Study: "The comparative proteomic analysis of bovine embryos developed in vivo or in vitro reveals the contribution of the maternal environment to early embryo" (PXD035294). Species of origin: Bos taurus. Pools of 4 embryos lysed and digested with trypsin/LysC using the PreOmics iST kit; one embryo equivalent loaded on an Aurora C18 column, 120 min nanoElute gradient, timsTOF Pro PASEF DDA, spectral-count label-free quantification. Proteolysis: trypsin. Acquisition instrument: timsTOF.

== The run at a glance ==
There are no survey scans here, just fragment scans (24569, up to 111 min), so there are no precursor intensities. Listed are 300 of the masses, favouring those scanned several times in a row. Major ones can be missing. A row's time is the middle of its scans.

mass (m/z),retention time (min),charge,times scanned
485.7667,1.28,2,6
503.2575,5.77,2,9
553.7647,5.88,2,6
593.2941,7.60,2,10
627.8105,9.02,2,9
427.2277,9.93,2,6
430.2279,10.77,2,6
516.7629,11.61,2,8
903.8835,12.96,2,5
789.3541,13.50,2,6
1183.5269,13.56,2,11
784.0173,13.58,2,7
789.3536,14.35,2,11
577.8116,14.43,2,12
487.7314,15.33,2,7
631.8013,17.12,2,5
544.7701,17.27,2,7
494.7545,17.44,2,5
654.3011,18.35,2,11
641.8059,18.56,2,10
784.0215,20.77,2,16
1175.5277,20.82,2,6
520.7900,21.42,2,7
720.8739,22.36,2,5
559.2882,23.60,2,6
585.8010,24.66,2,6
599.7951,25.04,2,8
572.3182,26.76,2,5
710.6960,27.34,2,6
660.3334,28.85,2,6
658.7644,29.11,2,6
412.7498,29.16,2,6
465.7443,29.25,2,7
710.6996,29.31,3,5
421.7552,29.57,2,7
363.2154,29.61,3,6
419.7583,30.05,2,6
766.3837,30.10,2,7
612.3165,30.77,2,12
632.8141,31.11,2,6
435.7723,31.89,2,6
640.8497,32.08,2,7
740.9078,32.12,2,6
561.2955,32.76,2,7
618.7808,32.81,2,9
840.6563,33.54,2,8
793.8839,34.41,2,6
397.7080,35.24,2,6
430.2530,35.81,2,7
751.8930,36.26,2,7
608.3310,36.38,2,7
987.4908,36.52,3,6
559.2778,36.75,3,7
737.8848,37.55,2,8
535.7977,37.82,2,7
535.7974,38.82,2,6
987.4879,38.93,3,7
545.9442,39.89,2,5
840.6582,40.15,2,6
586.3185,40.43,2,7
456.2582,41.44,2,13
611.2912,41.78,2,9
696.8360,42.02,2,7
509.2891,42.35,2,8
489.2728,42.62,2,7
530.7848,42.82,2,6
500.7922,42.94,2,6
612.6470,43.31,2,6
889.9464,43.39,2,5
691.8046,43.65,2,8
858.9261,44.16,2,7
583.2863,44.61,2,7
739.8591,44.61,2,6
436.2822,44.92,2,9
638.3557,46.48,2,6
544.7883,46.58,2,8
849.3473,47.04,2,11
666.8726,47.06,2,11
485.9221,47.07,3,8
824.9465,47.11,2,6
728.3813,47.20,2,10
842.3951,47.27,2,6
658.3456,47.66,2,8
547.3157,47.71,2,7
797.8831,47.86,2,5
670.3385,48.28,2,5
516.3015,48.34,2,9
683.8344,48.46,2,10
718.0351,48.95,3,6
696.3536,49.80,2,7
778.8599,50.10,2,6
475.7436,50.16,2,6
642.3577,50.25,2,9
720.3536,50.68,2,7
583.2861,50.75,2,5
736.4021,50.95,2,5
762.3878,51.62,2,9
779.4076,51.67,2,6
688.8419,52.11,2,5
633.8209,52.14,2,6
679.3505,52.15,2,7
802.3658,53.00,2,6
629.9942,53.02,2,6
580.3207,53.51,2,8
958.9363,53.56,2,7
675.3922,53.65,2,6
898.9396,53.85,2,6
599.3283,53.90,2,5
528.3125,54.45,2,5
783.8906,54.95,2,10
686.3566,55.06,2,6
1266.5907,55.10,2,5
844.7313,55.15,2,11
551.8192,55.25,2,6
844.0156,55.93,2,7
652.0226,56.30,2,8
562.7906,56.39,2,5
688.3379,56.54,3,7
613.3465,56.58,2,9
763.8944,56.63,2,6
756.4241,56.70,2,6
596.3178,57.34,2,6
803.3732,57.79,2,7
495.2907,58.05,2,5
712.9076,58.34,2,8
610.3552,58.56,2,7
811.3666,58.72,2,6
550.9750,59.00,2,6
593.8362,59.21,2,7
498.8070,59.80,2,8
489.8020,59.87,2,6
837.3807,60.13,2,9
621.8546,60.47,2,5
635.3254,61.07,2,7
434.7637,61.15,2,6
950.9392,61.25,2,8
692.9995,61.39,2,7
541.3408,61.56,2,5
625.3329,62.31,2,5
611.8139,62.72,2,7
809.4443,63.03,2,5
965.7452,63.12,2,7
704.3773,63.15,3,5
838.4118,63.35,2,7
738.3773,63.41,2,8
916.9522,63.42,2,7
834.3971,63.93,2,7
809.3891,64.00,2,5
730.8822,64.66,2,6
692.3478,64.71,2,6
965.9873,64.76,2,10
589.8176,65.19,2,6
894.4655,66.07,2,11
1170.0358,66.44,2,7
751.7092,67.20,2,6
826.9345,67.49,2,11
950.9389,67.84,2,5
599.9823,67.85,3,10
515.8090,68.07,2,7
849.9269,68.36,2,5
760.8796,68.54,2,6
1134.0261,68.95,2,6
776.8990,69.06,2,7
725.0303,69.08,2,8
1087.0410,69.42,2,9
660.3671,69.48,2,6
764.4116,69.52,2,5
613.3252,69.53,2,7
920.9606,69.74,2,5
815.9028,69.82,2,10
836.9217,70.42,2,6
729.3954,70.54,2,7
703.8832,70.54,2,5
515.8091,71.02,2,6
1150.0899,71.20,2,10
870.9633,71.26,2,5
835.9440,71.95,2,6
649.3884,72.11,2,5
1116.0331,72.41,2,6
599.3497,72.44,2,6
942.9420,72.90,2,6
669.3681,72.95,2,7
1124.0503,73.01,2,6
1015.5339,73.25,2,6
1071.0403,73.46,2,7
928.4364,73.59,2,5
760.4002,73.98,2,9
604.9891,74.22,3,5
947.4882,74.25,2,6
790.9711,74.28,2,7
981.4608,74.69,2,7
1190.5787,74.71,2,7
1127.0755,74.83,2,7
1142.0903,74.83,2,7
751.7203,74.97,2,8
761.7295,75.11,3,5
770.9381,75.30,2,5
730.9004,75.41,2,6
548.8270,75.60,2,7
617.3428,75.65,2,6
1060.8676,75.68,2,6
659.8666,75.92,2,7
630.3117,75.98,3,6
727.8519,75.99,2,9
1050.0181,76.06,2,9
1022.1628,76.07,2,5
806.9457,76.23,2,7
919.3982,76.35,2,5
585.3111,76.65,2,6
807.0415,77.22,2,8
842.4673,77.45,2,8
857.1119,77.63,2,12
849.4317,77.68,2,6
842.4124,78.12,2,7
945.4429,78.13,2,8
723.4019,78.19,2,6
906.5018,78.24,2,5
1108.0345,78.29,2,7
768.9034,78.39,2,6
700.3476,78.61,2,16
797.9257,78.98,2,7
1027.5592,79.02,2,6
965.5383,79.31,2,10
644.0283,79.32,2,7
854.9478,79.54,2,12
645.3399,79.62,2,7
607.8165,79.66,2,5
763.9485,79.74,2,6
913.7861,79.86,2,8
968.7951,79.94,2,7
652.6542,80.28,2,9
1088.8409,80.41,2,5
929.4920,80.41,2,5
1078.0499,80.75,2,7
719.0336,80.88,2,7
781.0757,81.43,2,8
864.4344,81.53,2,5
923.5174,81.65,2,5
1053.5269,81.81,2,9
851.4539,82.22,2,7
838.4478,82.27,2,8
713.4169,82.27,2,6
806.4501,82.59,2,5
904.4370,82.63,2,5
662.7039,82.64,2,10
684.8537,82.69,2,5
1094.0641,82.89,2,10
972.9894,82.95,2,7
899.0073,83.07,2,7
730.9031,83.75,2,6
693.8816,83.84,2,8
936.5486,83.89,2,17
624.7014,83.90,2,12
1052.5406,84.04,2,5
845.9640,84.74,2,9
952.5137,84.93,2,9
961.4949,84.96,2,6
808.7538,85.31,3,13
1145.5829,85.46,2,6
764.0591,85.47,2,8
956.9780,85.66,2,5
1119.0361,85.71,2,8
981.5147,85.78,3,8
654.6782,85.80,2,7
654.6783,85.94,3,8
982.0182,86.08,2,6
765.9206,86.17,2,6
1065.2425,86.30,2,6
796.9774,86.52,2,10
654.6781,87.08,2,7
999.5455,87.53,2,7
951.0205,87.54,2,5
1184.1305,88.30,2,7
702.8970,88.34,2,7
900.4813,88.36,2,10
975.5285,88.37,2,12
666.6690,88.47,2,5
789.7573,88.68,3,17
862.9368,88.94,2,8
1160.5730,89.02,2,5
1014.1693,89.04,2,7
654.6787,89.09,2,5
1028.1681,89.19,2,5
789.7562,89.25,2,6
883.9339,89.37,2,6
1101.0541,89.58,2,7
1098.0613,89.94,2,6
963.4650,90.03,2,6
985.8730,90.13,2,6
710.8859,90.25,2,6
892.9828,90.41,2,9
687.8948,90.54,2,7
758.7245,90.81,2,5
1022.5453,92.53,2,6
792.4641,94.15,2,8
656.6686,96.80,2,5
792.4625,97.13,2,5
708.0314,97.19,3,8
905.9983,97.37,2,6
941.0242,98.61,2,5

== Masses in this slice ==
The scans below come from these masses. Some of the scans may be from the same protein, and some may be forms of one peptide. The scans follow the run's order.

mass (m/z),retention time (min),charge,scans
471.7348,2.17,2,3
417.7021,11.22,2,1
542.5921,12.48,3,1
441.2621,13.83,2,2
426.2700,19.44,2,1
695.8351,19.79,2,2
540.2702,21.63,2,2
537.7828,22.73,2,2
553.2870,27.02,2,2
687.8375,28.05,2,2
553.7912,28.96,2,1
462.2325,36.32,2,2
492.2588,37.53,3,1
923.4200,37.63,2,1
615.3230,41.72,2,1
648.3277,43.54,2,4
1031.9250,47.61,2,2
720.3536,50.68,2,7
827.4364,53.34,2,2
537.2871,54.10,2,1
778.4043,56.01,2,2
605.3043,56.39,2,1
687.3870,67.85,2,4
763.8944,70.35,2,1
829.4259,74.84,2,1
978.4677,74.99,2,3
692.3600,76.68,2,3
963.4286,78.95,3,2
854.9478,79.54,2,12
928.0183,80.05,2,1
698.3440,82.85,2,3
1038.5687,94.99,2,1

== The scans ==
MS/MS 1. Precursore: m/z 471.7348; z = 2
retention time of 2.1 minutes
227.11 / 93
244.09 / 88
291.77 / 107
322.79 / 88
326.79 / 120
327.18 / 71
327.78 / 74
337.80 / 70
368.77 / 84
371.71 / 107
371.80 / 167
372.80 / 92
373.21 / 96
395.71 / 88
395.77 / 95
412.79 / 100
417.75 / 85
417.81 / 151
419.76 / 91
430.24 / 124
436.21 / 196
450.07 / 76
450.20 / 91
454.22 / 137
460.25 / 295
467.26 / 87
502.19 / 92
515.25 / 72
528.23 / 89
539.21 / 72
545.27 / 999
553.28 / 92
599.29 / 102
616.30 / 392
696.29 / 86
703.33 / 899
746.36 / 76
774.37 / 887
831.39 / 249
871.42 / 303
Sequence: APASAPSADR
Confidence: near certain
Source protein: Centromere protein V (CENPV, G3N1U1)
Annotated peaks:
ion	m/z
y5	545.27
y6	616.30
y7	703.33
y8	774.37
y9	871.42
y9²⁺	436.21
y5-NH3	528.23

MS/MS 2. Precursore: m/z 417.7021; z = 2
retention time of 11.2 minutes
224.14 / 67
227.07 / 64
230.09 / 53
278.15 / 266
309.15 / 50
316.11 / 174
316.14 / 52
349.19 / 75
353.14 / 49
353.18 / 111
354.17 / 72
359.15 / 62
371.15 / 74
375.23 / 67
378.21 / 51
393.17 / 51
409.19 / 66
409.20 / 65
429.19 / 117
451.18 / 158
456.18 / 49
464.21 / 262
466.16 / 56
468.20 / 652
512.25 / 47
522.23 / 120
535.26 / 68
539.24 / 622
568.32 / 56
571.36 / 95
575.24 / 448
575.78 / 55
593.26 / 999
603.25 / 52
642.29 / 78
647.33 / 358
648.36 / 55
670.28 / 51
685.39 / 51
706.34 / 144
Sequence: QLEDAMK
Confidence: near certain
Source protein: 1-aminocyclopropane-1-carboxylate synthase homolog (inactive) like (ACCSL, A0AAA9T1J8)
Annotated peaks:
ion	m/z
y2	278.15
y3	349.19
y4	464.21
y5	593.26
y6	706.34
y5-H2O	575.24
b2-H2O	224.14
b3-H2O	353.18
b3-NH3	354.17
b4-H2O	468.20
b5-H2O	539.24
b6-H2O	670.28
precursor-NH3²⁺	409.19
internal EDA	316.11

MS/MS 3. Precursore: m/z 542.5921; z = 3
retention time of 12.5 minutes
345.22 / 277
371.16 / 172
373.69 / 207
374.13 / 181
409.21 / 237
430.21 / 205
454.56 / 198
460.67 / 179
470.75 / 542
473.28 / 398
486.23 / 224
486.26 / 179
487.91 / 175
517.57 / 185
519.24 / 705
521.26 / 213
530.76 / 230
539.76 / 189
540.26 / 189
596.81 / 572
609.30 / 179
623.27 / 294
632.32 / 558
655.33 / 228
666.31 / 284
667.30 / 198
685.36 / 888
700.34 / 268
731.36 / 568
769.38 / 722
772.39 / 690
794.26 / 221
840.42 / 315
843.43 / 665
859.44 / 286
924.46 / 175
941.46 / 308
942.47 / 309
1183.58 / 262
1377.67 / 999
Sequence: TM(+15.99)ADLHTAHLENEK
Confidence: near certain
Source protein: Tax1-binding protein 1 homolog (TAX1BP1, Q2KJE0)
Annotated peaks:
ion	m/z
y4	519.24
y5	632.32
y6	769.38
y7	840.42
y8	941.46
y9²⁺	539.76
y12	1377.67
y8-NH3	924.46
y9-H2O²⁺	530.76
b4-CH4SO	371.16
b6-H2O	667.30
precursor-CH4SO³⁺	521.26
y9²⁺ 13C	540.26
y8 13C	942.47

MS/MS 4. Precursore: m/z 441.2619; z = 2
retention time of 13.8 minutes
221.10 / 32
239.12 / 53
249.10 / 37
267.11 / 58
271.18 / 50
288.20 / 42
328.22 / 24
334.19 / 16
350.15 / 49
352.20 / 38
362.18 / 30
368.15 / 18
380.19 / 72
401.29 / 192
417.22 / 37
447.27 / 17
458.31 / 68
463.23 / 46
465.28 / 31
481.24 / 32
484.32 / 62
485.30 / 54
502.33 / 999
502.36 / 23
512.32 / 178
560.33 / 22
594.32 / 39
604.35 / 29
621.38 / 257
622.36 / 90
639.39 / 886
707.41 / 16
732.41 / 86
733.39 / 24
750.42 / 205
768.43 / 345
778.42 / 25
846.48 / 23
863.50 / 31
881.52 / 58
Sequence: LEHTLLR
Confidence: near certain
Source protein: 1-aminocyclopropane-1-carboxylate synthase homolog (inactive) like (ACCSL, A0AAA9T1J8)
Annotated peaks:
ion	m/z
y2	288.20
y3	401.29
y4	502.33
y5	639.39
y6	768.43
b3	380.19
b4	481.24
b5	594.32
b6	707.41
y2-NH3	271.18
y4-H2O	484.32
y4-NH3	485.30
y5-H2O	621.38
y5-NH3	622.36
y6-H2O	750.42
b3-H2O	362.18
b4-H2O	463.23
a3	352.20
precursor	881.52
internal EH-H2O	249.10
internal EH	267.11
internal EHT	368.15
internal HTLL	465.28

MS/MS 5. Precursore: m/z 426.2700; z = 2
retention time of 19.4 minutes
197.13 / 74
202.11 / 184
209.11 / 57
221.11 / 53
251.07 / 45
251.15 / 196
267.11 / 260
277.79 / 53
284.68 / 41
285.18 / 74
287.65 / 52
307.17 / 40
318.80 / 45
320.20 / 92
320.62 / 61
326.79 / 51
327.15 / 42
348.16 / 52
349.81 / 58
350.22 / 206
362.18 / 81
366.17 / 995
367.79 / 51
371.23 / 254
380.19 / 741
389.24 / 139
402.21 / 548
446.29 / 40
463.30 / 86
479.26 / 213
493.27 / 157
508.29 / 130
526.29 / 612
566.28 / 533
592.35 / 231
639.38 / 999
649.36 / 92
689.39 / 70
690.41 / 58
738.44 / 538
Sequence: LVLHELK
Confidence: near certain
Source protein: GTP:AMP phosphotransferase AK3, mitochondrial (AK3, P08760)
Annotated peaks:
ion	m/z
y3	389.24
y4	526.29
y5	639.38
y5²⁺	320.20
y6	738.44
b4	463.30
b5	592.35
y3-H2O	371.23
y4-H2O	508.29
internal VLH	350.22
internal LHE-H2O	362.18
internal LHE	380.19
internal VLHE	479.26
internal LHEL	493.27

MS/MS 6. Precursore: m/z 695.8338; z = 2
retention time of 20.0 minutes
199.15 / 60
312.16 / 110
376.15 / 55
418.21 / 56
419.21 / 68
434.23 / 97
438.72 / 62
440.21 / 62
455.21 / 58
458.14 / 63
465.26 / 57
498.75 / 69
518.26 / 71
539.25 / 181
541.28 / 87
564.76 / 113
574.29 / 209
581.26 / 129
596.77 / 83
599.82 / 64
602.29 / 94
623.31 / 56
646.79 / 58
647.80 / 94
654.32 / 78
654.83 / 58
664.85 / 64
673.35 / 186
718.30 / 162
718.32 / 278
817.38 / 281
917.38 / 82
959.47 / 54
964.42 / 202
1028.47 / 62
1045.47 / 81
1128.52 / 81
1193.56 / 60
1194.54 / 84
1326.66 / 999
Sequence: VVDLM(+15.99)VHM(+15.99)ASKE
Confidence: near certain
Source protein: Glyceraldehyde-3-phosphate dehydrogenase (GAPDH, P10096)
Annotated peaks:
ion	m/z
y4	434.23
y5	581.26
y6	718.32
y7	817.38
y8	964.42
y9²⁺	539.25
y10²⁺	596.77
b2	199.15
b5	574.29
b6	673.35
y6-CH4SO	654.32
y10-CH4SO	1128.52
internal DLM(+15.99)	376.15
internal VHM(+15.99)A	455.21

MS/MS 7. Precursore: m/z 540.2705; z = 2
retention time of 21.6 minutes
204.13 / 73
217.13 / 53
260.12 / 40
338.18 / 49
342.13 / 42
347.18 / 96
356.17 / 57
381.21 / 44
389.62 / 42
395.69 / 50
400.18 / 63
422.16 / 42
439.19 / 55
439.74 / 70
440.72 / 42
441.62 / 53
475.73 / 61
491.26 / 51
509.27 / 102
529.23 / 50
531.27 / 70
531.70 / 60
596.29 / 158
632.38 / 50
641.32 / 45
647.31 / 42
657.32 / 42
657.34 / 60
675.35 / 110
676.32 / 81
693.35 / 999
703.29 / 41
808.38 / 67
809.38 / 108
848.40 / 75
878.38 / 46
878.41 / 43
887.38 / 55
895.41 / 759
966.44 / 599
Sequence: LASDPSQSFK
Confidence: near certain
Source protein: Hydroxysteroid (17-beta) dehydrogenase 1 (HSD17B1, Q1JQD0)
Annotated peaks:
ion	m/z
y3	381.21
y4	509.27
y5	596.29
y6	693.35
y6²⁺	347.18
y7	808.38
y8	895.41
y9	966.44
y4-H2O	491.26
y6-H2O	675.35
y6-NH3	676.32
y6-H2O²⁺	338.18
y7-H2O²⁺	395.69
y8-NH3	878.38
precursor-H2O²⁺	531.27

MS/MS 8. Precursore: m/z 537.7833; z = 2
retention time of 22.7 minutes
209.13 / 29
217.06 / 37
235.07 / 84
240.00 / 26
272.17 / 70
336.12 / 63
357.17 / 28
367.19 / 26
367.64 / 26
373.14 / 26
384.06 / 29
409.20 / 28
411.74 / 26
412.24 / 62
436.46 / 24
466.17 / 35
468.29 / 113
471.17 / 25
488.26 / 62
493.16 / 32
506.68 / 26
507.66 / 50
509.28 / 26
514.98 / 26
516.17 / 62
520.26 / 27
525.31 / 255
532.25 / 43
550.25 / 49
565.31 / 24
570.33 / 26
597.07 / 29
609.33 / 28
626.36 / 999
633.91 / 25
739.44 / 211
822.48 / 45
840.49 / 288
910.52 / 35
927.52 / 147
Sequence: M(+15.99)STITGPVPR
Confidence: near certain
Source protein: Fibrinogen alpha chain (FGA, P02672)
Annotated peaks:
ion	m/z
y2	272.17
y4	468.29
y5	525.31
y6	626.36
y7	739.44
y8	840.49
y9	927.52
b2	235.07
b3	336.12
b5	550.25
y6-NH3	609.33
y8-H2O	822.48
y8-H2O²⁺	411.74
b2-H2O	217.06
b5-H2O	532.25

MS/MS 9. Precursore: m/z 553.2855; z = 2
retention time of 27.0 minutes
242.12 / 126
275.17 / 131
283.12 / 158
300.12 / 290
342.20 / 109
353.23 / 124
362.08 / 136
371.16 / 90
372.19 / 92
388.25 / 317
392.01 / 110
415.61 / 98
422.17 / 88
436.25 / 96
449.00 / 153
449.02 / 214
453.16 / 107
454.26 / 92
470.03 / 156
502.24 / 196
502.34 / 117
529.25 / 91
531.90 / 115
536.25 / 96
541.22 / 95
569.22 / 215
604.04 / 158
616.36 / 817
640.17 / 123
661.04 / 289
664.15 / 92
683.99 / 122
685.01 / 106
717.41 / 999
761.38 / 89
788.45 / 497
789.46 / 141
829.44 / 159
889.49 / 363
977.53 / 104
Sequence: ESTATDILQK
Confidence: near certain
Source protein: DnaJ homolog subfamily C member 11 (DNAJC11, Q2NL21)
Annotated peaks:
ion	m/z
y2	275.17
y3	388.25
y5	616.36
y6	717.41
y7	788.45
y8	889.49
y8-H2O²⁺	436.25
b3-H2O	300.12
b4-H2O	371.16
internal DIL	342.20

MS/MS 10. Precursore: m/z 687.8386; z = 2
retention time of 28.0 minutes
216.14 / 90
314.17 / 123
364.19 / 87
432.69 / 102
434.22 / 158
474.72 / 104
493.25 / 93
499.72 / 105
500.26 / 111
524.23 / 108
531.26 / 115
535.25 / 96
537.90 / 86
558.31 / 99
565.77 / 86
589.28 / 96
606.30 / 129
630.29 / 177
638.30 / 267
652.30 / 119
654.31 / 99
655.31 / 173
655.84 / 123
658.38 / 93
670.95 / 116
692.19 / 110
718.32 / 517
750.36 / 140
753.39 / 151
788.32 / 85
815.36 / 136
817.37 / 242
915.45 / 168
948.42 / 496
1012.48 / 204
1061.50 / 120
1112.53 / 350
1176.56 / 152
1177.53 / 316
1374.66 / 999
Relative to scan 6, the neutral mass is about 15.99 Da lighter. Shared peaks include that scan's y4, y6 and y7. Moved by the same mass, divided by the ion's charge: scan 6's y8 to 948.42, y9²⁺ to 531.26.
Sequence: VVDLMVHM(+15.99)ASKE
Confidence: near certain
Source protein: Glyceraldehyde-3-phosphate dehydrogenase (GAPDH, P10096)
Annotated peaks:
ion	m/z
y4	434.22
y6	718.32
y7	817.37
y8	948.42
y8²⁺	474.72
y9	1061.50
y9²⁺	531.26
y10	1176.56
y11²⁺	638.30
b3	314.17
b9	1012.48
y10-CH4SO	1112.53
y11-CH4SO²⁺	606.30
precursor-CH4SO²⁺	655.84
precursor	1374.66

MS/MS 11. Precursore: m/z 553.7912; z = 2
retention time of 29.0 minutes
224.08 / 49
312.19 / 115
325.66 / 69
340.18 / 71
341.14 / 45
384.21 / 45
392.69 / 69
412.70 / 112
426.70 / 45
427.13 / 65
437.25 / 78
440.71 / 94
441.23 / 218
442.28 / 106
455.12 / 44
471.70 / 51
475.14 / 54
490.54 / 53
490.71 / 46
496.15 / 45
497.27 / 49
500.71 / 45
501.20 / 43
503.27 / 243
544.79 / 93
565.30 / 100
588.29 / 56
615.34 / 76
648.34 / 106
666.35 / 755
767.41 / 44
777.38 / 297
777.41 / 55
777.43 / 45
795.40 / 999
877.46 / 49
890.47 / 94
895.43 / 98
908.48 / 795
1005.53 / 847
Sequence: TPLETQYVR
Confidence: near certain
Source protein: Lactadherin (MFGE8, Q95114)
Annotated peaks:
ion	m/z
y3	437.25
y4	565.30
y5	666.35
y6	795.40
y7	908.48
y8	1005.53
y8²⁺	503.27
b3	312.19
b4	441.23
y5-H2O	648.34
y6-H2O	777.38
y7-H2O	890.47
precursor-H2O²⁺	544.79

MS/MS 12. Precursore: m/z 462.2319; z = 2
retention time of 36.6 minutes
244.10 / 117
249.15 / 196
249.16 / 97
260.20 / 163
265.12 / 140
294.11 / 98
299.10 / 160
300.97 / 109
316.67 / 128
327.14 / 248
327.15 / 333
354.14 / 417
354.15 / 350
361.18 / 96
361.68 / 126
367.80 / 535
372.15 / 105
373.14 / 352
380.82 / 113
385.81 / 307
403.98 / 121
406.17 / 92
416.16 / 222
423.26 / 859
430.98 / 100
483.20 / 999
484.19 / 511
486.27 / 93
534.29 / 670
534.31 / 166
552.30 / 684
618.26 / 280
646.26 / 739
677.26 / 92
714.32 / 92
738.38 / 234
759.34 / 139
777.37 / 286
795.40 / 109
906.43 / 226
Sequence: QGWEYLK
Confidence: near certain
Source protein: MICOS complex subunit MIC13 (MICOS13, A0AAA9TCD6)
Annotated peaks:
ion	m/z
y2	260.20
y3	423.26
y4	552.30
y5	738.38
y6	795.40
b6	777.37
y4-H2O	534.29
y5-NH3²⁺	361.18
b3-H2O	354.15
b4-H2O	483.20
b4-NH3	484.19
b5-H2O	646.26
b6-H2O	759.34

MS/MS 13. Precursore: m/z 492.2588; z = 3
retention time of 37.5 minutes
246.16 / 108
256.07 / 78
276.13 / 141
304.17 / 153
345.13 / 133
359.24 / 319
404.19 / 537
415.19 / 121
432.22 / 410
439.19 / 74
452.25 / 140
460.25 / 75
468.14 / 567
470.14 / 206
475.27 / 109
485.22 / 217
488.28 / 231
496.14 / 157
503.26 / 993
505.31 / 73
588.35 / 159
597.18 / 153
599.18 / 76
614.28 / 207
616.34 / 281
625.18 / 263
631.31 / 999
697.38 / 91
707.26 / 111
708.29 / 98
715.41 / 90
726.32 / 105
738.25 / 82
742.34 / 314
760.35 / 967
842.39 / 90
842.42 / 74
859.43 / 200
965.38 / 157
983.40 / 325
Sequence: FQQVLVEQAQER
Confidence: near certain
Source protein: 1-aminocyclopropane-1-carboxylate synthase homolog (inactive) like (ACCSL, A0AAA9T1J8)
Annotated peaks:
ion	m/z
y3	432.22
y5	631.31
y6	760.35
y7	859.43
b2	276.13
b3	404.19
b4	503.26
b5	616.34
b6	715.41
y3-NH3	415.19
y5-NH3	614.28
y6-H2O	742.34
y7-NH3	842.39
a4	475.27
a5	588.35

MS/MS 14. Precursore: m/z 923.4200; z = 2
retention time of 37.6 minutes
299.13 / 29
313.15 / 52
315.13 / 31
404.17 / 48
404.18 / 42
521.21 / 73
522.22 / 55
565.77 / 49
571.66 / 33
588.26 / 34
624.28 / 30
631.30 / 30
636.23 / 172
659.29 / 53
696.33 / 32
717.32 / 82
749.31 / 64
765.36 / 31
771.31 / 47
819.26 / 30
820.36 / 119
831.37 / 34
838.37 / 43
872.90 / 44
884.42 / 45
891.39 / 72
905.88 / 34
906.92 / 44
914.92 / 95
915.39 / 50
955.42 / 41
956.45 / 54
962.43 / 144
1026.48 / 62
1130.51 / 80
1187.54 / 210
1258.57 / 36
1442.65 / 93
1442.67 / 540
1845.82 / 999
Sequence: TASGSPSAGPAAAALDADC(+57.02)R
Confidence: near certain
Source protein: Lysophosphatidylserine lipase ABHD12 (ABHD12, Q08DW9)
Annotated peaks:
ion	m/z
y4	521.21
y5	636.23
y6	749.31
y7	820.36
y8	891.39
y9	962.43
y11	1130.51
y11²⁺	565.77
y12	1187.54
y13	1258.57
y15	1442.67
y16²⁺	765.36
y19²⁺	872.90
b5	404.18
b7	588.26
b8	659.29
b11	884.42
b13	1026.48
b4-H2O	299.13
a8	631.30
precursor-NH3²⁺	914.92
precursor	1845.82
internal PSAG	313.15

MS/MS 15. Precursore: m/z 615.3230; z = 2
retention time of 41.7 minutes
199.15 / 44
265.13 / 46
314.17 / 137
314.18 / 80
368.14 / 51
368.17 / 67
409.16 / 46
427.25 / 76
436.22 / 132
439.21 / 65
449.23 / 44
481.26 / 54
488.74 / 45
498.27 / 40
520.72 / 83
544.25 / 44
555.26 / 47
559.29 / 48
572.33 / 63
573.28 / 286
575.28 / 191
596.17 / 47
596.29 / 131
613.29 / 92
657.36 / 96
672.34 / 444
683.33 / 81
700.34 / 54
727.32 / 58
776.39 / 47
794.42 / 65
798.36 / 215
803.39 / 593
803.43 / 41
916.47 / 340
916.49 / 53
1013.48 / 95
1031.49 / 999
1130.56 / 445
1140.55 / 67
Compared with scan 10, the neutral mass is about 145.03 Da lighter. The peaks in common include that scan's b3. Moved by the same mass: that scan's y6 to 573.28 (y5 here), y7 to 672.34 (y6 here), y8 to 803.39 (y7 here), y9 to 916.47 (y8 here).
Sequence: VVDLMVHMASK
Confidence: near certain
Source protein: Glyceraldehyde-3-phosphate dehydrogenase (GAPDH, P10096)
Annotated peaks:
ion	m/z
y4	436.22
y5	573.28
y6	672.34
y7	803.39
y8	916.47
y9	1031.49
y10	1130.56
b3	314.17
b4	427.25
b6	657.36
b7	794.42
y5-H2O	555.26
y9-H2O	1013.48
internal MVH	368.17
internal VHMA	439.21

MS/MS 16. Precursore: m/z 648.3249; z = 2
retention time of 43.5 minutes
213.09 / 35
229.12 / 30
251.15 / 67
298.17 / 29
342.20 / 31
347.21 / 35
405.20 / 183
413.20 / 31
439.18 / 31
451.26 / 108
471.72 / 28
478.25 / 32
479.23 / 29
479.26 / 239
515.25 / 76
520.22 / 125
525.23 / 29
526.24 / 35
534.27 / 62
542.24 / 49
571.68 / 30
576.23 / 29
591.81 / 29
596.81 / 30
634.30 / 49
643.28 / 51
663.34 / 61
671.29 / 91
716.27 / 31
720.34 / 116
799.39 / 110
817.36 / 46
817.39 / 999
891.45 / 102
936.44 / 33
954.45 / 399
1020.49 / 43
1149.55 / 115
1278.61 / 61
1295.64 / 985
Sequence: DLLHPSLDEEK
Confidence: near certain
Source protein: Small ribosomal subunit protein eS27-like (RPS27L, Q3T0B7)
Annotated peaks:
ion	m/z
y3	405.20
y4	520.22
y6	720.34
y7	817.39
y8	954.45
y9²⁺	534.27
b2	229.12
b3	342.20
b4	479.26
b6	663.34
b8	891.45
b9	1020.49
b10	1149.55
y7-H2O	799.39
y8-H2O	936.44
precursor	1295.64
internal LH	251.15
internal PSL	298.17
internal PSLD	413.20
internal PSLDE	542.24
internal PSLDEE	671.29

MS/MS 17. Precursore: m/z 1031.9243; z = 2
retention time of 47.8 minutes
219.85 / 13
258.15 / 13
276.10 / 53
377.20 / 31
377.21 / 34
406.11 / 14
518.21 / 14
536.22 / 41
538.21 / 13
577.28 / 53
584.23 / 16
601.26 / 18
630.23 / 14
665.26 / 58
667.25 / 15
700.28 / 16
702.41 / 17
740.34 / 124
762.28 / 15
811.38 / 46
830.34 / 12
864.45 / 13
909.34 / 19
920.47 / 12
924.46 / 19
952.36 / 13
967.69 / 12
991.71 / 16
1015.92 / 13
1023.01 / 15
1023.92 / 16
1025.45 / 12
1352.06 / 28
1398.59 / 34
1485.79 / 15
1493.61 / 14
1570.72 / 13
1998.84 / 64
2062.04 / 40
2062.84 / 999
Sequence: M(+15.99)QM(+15.99)LEDEDDLAYAETEK
Confidence: near certain
Source protein: Cytoplasmic dynein 1 heavy chain 1 (DYNC1H1, E1BDX8)
Annotated peaks:
ion	m/z
y3	377.20
y5	577.28
y6	740.34
y7	811.38
y8	924.46
y12	1398.59
b2	276.10
b4	536.22
b5	665.26
b7	909.34
y2-H2O	258.15
b3-NH3	406.11
b4-H2O	518.21
b5-CH4SO	601.26
b6-H2O	762.28
b13-CH4SO	1493.61
precursor	2062.84

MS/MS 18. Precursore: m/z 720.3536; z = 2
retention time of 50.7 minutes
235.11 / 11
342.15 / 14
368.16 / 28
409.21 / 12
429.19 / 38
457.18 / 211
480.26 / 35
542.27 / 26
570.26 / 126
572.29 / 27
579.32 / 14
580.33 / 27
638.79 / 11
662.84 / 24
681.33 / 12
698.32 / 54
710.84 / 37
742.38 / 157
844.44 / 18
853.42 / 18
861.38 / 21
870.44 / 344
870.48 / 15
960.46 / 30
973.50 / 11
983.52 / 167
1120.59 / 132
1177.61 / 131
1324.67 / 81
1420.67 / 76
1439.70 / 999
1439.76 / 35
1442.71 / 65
Sequence: DFGHIQYVAAYR
Confidence: near certain
Source protein: Lactadherin (MFGE8, Q95114)
Annotated peaks:
ion	m/z
y3	409.21
y4	480.26
y5	579.32
y6	742.38
y7	870.44
y8	983.52
y9	1120.59
y10	1177.61
y11	1324.67
y11²⁺	662.84
b4	457.18
b5	570.26
b6	698.32
b7	861.38
b8	960.46
y7-NH3	853.42
a2	235.11
a4	429.19
a5	542.27
precursor	1439.70
internal FGH	342.15

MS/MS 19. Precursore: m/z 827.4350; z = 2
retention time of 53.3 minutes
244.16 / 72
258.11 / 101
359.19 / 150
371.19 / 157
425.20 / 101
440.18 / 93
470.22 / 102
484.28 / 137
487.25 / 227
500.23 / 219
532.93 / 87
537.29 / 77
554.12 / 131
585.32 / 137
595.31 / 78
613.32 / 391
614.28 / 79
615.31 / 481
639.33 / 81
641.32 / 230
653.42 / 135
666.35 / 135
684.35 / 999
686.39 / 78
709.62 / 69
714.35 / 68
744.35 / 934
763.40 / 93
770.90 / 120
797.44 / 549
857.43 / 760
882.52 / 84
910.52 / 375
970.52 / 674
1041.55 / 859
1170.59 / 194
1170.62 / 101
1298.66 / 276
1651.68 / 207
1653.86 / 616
Sequence: LLEQEALLEQQDPK
Confidence: near certain
Source protein: Formin-like protein 2 (FMNL2, A0A3Q1LSX9)
Annotated peaks:
ion	m/z
y2	244.16
y3	359.19
y4	487.25
y5	615.31
y6	744.35
y7	857.43
y8	970.52
y9	1041.55
y10	1170.59
y11	1298.66
y12²⁺	714.35
y13²⁺	770.90
b4	484.28
b5	613.32
b6	684.35
b7	797.44
b8	910.52
y4-NH3	470.22
y11-NH3²⁺	641.32
b5-H2O	595.31
b6-H2O	666.35
a5	585.32
a8	882.52
precursor	1653.86
internal EQ	258.11
internal LEQ	371.19
internal LEQE	500.23

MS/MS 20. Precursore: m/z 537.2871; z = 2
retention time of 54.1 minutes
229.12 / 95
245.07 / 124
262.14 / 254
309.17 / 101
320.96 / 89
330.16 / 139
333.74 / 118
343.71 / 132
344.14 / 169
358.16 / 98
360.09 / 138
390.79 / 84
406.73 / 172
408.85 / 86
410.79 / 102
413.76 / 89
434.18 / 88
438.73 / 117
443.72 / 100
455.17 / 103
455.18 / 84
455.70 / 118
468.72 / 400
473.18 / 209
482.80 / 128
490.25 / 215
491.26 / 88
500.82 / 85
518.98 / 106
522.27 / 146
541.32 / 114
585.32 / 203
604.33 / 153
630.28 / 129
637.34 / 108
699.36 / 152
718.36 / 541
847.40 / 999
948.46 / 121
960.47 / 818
Sequence: ILEDLDLDK
Confidence: near certain
Source protein: a variant or close relative of Formin-like protein 2 (FMNL2, A0A3Q1LSX9)
Annotated peaks:
ion	m/z
y2	262.14
y4	490.25
y6	718.36
y7	847.40
y8	960.47
b6	699.36
y5-H2O	585.32
internal DL	229.12
internal ED	245.07
internal DLD	344.14
internal LED	358.16

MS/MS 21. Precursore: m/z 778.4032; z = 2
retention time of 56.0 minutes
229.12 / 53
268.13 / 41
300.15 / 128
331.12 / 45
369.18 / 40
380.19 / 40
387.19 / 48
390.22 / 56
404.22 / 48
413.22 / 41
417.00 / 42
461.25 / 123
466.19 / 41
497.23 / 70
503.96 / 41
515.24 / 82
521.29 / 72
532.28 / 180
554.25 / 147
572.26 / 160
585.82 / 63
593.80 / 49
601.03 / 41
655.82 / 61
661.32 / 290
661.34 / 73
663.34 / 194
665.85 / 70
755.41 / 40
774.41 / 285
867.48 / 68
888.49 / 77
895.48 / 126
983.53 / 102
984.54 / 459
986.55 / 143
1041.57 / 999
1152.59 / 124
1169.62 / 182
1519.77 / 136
Sequence: DLASQGPLLEAAQSR
Confidence: near certain
Source protein: Hydroxysteroid (17-beta) dehydrogenase 1 (HSD17B1, Q1JQD0)
Annotated peaks:
ion	m/z
y4	461.25
y5	532.28
y6	661.32
y7	774.41
y9	984.54
y10	1041.57
y10²⁺	521.29
y11	1169.62
b2	229.12
b3	300.15
b4	387.19
b5	515.24
b6	572.26
b9	895.48
y11-NH3	1152.59
b4-H2O	369.18
b5-H2O	497.23
b6-H2O	554.25

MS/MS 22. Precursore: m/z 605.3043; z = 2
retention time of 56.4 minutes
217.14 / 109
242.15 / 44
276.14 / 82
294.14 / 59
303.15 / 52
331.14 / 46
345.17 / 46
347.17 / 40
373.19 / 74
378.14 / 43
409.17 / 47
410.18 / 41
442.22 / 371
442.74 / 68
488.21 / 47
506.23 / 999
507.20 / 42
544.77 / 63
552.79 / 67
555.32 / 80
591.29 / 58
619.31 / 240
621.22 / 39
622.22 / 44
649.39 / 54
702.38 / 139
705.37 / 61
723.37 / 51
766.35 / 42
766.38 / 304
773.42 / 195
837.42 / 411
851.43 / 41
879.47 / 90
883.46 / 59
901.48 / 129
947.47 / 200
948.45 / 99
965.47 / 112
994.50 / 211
Sequence: MLQAFLPDM(+15.99)K
Confidence: near certain
Source protein: Hydroxysteroid (17-beta) dehydrogenase 1 (HSD17B1, Q1JQD0)
Annotated peaks:
ion	m/z
y2	294.14
y3	409.17
y4	506.23
y5	619.31
y6	766.38
y7	837.42
y8	965.47
b3	373.19
b5	591.29
y2-H2O	276.14
y6-CH4SO	702.38
y7-CH4SO	773.42
y8-CH4SO	901.48
y8-H2O	947.47
y8-NH3	948.45
a2	217.14
internal QAF	347.17

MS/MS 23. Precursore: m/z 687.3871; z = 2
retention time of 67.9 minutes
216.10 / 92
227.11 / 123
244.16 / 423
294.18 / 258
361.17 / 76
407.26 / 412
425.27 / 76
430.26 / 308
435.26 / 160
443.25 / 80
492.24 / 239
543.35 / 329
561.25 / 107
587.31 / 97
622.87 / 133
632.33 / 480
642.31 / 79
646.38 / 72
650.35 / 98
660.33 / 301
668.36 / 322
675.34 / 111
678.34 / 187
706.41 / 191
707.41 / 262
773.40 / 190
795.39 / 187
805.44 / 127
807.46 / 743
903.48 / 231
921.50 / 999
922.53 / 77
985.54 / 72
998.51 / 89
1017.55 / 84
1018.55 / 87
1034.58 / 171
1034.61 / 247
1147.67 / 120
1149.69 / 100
Sequence: EPLINTYISVPK
Confidence: near certain
Source protein: Trafficking protein particle complex subunit 5 (TRAPPC5, Q2NL13)
Annotated peaks:
ion	m/z
y2	244.16
y4	430.26
y5	543.35
y6	706.41
y7	807.46
y8	921.50
y9	1034.58
y10	1147.67
y11²⁺	622.87
b6	668.36
y8-H2O	903.48
y9-NH3	1017.55
b4-H2O	435.26
b6-H2O	650.35
internal INTY	492.24
y9-NH3 13C	1018.55

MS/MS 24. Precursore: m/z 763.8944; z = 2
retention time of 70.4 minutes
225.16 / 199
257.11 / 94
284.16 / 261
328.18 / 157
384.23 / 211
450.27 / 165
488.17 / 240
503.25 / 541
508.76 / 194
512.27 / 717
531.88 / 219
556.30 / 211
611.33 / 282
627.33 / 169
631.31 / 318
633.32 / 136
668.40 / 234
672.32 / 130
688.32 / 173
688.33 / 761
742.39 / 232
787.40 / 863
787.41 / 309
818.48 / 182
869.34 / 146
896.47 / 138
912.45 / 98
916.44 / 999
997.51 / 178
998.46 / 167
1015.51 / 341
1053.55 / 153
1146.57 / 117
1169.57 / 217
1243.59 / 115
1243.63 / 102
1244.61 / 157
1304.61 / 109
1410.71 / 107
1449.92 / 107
Sequence: (+42.01)-AAVVEVEVGAGAAGER
Confidence: very likely
Source protein: Ring finger protein 121 (RNF121, F1MM46)
Annotated peaks:
ion	m/z
y5	503.25
y7	631.31
y8	688.33
y9	787.40
y10	916.44
y11	1015.51
y13	1243.63
b3	284.16
b5	512.27
b9	896.47
y11-H2O	997.51
internal VVE	328.18

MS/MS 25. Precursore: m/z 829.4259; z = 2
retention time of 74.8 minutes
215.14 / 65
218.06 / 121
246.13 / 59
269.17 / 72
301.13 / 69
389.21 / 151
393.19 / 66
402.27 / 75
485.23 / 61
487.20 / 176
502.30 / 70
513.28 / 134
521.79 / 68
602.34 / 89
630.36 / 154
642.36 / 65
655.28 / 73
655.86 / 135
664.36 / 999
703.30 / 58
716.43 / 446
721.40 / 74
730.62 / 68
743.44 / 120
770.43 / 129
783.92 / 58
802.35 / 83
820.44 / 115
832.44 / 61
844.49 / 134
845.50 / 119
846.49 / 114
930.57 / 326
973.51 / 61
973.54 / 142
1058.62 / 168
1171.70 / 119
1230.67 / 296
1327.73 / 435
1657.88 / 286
Sequence: GC(+57.02)LPGSLETLQLDVR
Confidence: near certain
Source protein: Hydroxysteroid (17-beta) dehydrogenase 1 (HSD17B1, Q1JQD0)
Annotated peaks:
ion	m/z
y3	389.21
y4	502.30
y5	630.36
y6	743.44
y7	844.49
y8	973.54
y11	1230.67
y12	1327.73
y12²⁺	664.36
b2	218.06
y12-NH3²⁺	655.86
precursor-H2O²⁺	820.44
internal TL	215.14
Probably mixed in: VEEEIQTLSQVLAAK (2+, m/z 829.44): y4 402.27, b4 487.20, y7 716.43, y9 930.57, y10 1058.62, y11 1171.70

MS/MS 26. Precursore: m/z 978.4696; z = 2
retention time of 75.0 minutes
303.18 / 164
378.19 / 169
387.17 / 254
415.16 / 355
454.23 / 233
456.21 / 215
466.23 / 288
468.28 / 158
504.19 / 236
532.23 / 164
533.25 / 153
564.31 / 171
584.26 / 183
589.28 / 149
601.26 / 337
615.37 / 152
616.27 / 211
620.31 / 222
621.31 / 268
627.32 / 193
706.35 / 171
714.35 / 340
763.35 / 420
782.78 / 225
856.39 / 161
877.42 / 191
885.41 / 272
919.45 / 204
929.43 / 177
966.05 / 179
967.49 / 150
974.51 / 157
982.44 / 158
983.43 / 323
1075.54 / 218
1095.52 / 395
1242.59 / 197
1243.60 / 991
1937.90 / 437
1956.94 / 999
Sequence: VSPDMAIFITM(+15.99)NPGYAGR
Confidence: near certain
Source protein: Cytoplasmic dynein 1 heavy chain 1 (DYNC1H1, E1BDX8)
Annotated peaks:
ion	m/z
y3	303.18
y4	466.23
y6	620.31
y9	982.44
y10	1095.52
y11	1242.59
y16²⁺	885.41
b6	601.26
b7	714.35
b9	974.51
b10	1075.54
internal PDMA	415.16

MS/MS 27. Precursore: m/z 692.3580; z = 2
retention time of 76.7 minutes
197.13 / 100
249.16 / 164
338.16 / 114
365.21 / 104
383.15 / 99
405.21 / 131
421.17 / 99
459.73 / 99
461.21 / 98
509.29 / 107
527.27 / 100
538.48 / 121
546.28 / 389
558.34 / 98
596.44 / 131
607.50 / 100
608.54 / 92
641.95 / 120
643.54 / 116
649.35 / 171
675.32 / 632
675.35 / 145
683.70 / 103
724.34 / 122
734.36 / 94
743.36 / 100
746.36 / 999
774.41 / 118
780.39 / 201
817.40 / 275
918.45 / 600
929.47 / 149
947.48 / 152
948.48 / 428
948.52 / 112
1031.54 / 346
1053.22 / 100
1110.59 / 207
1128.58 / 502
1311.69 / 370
Sequence: no reliable match

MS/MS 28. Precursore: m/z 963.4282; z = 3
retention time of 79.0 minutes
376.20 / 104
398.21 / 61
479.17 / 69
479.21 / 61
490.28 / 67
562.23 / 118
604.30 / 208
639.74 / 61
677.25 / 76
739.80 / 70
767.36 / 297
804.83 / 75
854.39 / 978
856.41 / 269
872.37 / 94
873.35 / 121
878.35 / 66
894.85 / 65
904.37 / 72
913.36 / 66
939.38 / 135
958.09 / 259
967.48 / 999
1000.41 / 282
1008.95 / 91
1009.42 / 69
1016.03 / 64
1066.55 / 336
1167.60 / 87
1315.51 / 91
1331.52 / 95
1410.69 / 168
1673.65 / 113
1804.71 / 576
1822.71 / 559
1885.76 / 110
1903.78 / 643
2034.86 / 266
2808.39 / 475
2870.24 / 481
Sequence: QTGQM(+15.99)FYQESDFENTVISYDLSNR
Confidence: near certain
Source protein: 1-aminocyclopropane-1-carboxylate synthase homolog (inactive) like (ACCSL, A0AAA9T1J8)
Annotated peaks:
ion	m/z
y3	376.20
y5	604.30
y6	767.36
y7	854.39
y8	967.48
y9	1066.55
y10	1167.60
y12	1410.69
y17²⁺	1008.95
b5	562.23
b8	1000.41
b11	1331.52
b15	1822.71
b17	2034.86
b15-H2O	1804.71
b16-H2O	1903.78
internal ISYD	479.21

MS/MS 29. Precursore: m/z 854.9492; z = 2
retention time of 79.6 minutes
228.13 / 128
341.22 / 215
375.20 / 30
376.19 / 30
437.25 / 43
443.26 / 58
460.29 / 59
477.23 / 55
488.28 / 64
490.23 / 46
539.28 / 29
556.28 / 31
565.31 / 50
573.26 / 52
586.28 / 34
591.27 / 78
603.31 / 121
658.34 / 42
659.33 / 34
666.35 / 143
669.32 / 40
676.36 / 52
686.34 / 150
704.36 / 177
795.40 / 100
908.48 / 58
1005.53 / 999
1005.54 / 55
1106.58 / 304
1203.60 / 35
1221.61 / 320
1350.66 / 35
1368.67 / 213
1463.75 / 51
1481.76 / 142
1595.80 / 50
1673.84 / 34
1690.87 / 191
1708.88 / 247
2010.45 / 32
Relative to scan 11, this peptide measures about 602.32 Da heavier. The peaks in common include that scan's y3, y4, y5, y6, y7 and y8.
Sequence: INLFDTPLETQYVR
Confidence: near certain
Source protein: Lactadherin (MFGE8, Q95114)
Annotated peaks:
ion	m/z
y3	437.25
y4	565.31
y5	666.35
y6	795.40
y7	908.48
y8	1005.53
y9	1106.58
y10	1221.61
y11	1368.67
y12	1481.76
y13	1595.80
b2	228.13
b3	341.22
b4	488.28
b5	603.31
b6	704.36
y10-H2O	1203.60
y11-H2O	1350.66
y12-H2O	1463.75
b5-NH3	586.28
a4	460.29
a6	676.36
precursor	1708.88
internal NLF	375.20
internal LFD	376.19
internal LFDT	477.23
internal NLFD	490.23

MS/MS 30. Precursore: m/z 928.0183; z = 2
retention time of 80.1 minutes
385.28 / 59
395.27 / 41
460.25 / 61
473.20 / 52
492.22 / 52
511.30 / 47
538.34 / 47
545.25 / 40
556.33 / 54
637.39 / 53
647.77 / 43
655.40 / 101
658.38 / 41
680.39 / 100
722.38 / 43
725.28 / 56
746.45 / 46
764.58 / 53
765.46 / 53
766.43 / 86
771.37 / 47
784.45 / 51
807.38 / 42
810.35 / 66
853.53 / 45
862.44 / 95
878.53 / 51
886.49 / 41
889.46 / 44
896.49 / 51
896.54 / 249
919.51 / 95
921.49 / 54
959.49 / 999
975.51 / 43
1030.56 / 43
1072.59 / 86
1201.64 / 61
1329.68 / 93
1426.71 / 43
Sequence: VLTVLEQIPGM(+15.99)VVVADR
Confidence: very likely
Source protein: Putative phospholipase B-like 2 (PLBD2, Q2KIY5)
Annotated peaks:
ion	m/z
y4	460.25
y6	658.38
y8	862.44
y9	959.49
y10	1072.59
y12	1329.68
b6	655.40
b8	896.54
b4-H2O	395.27
b6-H2O	637.39
b7-H2O	765.46
b7-NH3	766.43
b8-H2O	878.53
precursor-NH3²⁺	919.51

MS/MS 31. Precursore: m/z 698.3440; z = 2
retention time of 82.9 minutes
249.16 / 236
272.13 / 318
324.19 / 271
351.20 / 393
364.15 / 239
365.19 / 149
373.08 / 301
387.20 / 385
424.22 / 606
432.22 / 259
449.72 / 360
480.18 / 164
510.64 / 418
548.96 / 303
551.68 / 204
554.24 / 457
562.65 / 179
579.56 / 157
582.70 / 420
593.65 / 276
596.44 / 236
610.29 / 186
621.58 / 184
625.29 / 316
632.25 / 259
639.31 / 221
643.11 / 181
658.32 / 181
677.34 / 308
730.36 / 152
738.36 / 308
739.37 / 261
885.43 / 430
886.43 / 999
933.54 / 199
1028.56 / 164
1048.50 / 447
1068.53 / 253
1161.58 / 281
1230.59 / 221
Sequence: FSLYFLAYEDK
Confidence: near certain
Source protein: Lactoylglutathione lyase (GLO1, A4FUZ1)
Annotated peaks:
ion	m/z
y4	554.24
y5	625.29
y6	738.36
y7	885.43
y8	1048.50
y9	1161.58
b5	658.32
y10-H2O	1230.59
internal AYE	364.15
internal LYF	424.22

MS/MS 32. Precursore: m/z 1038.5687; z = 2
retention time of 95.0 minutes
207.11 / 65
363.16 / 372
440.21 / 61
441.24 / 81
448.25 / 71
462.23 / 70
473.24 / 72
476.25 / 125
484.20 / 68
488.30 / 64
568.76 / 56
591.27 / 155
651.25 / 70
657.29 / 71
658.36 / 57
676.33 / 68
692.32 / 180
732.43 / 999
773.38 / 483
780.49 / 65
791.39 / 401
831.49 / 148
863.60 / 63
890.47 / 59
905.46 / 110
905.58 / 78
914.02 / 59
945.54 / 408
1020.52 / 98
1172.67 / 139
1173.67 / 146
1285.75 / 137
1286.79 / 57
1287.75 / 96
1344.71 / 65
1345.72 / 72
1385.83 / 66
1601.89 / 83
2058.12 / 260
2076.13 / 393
Sequence: AYQIDTVINLNVPFEVIK
Confidence: near certain
Source protein: GTP:AMP phosphotransferase AK3, mitochondrial (AK3, P08760)
Annotated peaks:
ion	m/z
y4	488.30
y6	732.43
y7	831.49
y8	945.54
y10	1172.67
y11	1285.75
b3	363.16
b4	476.25
b5	591.27
b6	692.32
b7	791.39
b12	1344.71
b7-H2O	773.38
a2	207.11
precursor	2076.13
internal NLNV	441.24
y10 13C	1173.67
b12 13C	1345.72

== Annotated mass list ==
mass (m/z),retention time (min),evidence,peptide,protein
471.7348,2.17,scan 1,APASAPSADR,CENPV
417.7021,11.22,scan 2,QLEDAMK,ACCSL
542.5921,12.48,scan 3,TM(+15.99)ADLHTAHLENEK,TAX1BP1
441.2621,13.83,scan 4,LEHTLLR,ACCSL
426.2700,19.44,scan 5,LVLHELK,AK3
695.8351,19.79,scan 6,VVDLM(+15.99)VHM(+15.99)ASKE,GAPDH
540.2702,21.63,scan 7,LASDPSQSFK,HSD17B1
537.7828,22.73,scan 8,M(+15.99)STITGPVPR,FGA
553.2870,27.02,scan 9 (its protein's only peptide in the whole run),ESTATDILQK,DNAJC11 (rests on one peptide)
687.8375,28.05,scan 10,VVDLMVHM(+15.99)ASKE,GAPDH
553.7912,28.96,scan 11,TPLETQYVR,MFGE8
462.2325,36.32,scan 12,QGWEYLK,MICOS13
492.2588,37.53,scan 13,FQQVLVEQAQER,ACCSL
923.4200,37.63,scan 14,TASGSPSAGPAAAALDADC(+57.02)R,ABHD12
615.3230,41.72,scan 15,VVDLMVHMASK,GAPDH
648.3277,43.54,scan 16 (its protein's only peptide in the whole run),DLLHPSLDEEK,RPS27L (rests on one peptide)
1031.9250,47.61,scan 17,M(+15.99)QM(+15.99)LEDEDDLAYAETEK,DYNC1H1
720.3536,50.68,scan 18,DFGHIQYVAAYR,MFGE8
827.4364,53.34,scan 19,LLEQEALLEQQDPK,FMNL2
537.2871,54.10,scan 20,ILEDLDLDK,a variant or close relative of FMNL2
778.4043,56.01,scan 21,DLASQGPLLEAAQSR,HSD17B1
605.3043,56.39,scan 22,MLQAFLPDM(+15.99)K,HSD17B1
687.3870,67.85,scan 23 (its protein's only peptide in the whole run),EPLINTYISVPK,TRAPPC5 (rests on one peptide)
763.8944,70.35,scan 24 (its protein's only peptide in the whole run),(+42.01)-AAVVEVEVGAGAAGER,RNF121 (rests on one peptide)
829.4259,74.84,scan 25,GC(+57.02)LPGSLETLQLDVR,HSD17B1
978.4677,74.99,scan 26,VSPDMAIFITM(+15.99)NPGYAGR,DYNC1H1
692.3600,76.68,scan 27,unlabelled,-
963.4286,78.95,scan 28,QTGQM(+15.99)FYQESDFENTVISYDLSNR,ACCSL
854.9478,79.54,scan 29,INLFDTPLETQYVR,MFGE8
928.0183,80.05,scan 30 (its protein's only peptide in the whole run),VLTVLEQIPGM(+15.99)VVVADR,PLBD2 (rests on one peptide)
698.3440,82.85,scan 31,FSLYFLAYEDK,GLO1
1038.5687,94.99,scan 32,AYQIDTVINLNVPFEVIK,AK3

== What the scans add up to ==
- Scans 2, 4, 13 and 28: 4 peptides of 1-aminocyclopropane-1-carboxylate synthase homolog (inactive) like (ACCSL, A0AAA9T1J8). These scans cover residues 252-275, 443-449, 683-694 and 698-704 of its 723 residues.
- Scans 5 and 32: 2 peptides of GTP:AMP phosphotransferase AK3, mitochondrial (AK3, P08760). These scans cover residues 74-80 and 105-122 of its 227 residues.
- Scans 6, 10 and 15: 2 peptides of Glyceraldehyde-3-phosphate dehydrogenase (GAPDH, P10096). These scans cover residues 322-333 of its 333 residues.
- Scans 7, 21, 22 and 25: 4 peptides of Hydroxysteroid (17-beta) dehydrogenase 1 (HSD17B1, Q1JQD0). These scans cover residues 23-32, 39-68 and 122-131 of its 317 residues.
- Scans 11, 18 and 29: 3 peptides of Lactadherin (MFGE8, Q95114). These scans cover residues 233-246 and 349-360 of its 427 residues.
- Scans 17 and 26: 2 peptides of Cytoplasmic dynein 1 heavy chain 1 (DYNC1H1, E1BDX8). These scans cover residues 2033-2050 and 4371-4387 of its 4671 residues.
- Scans 19 and 20: 2 peptides of Formin-like protein 2 (FMNL2, A0A3Q1LSX9) or of its close relatives.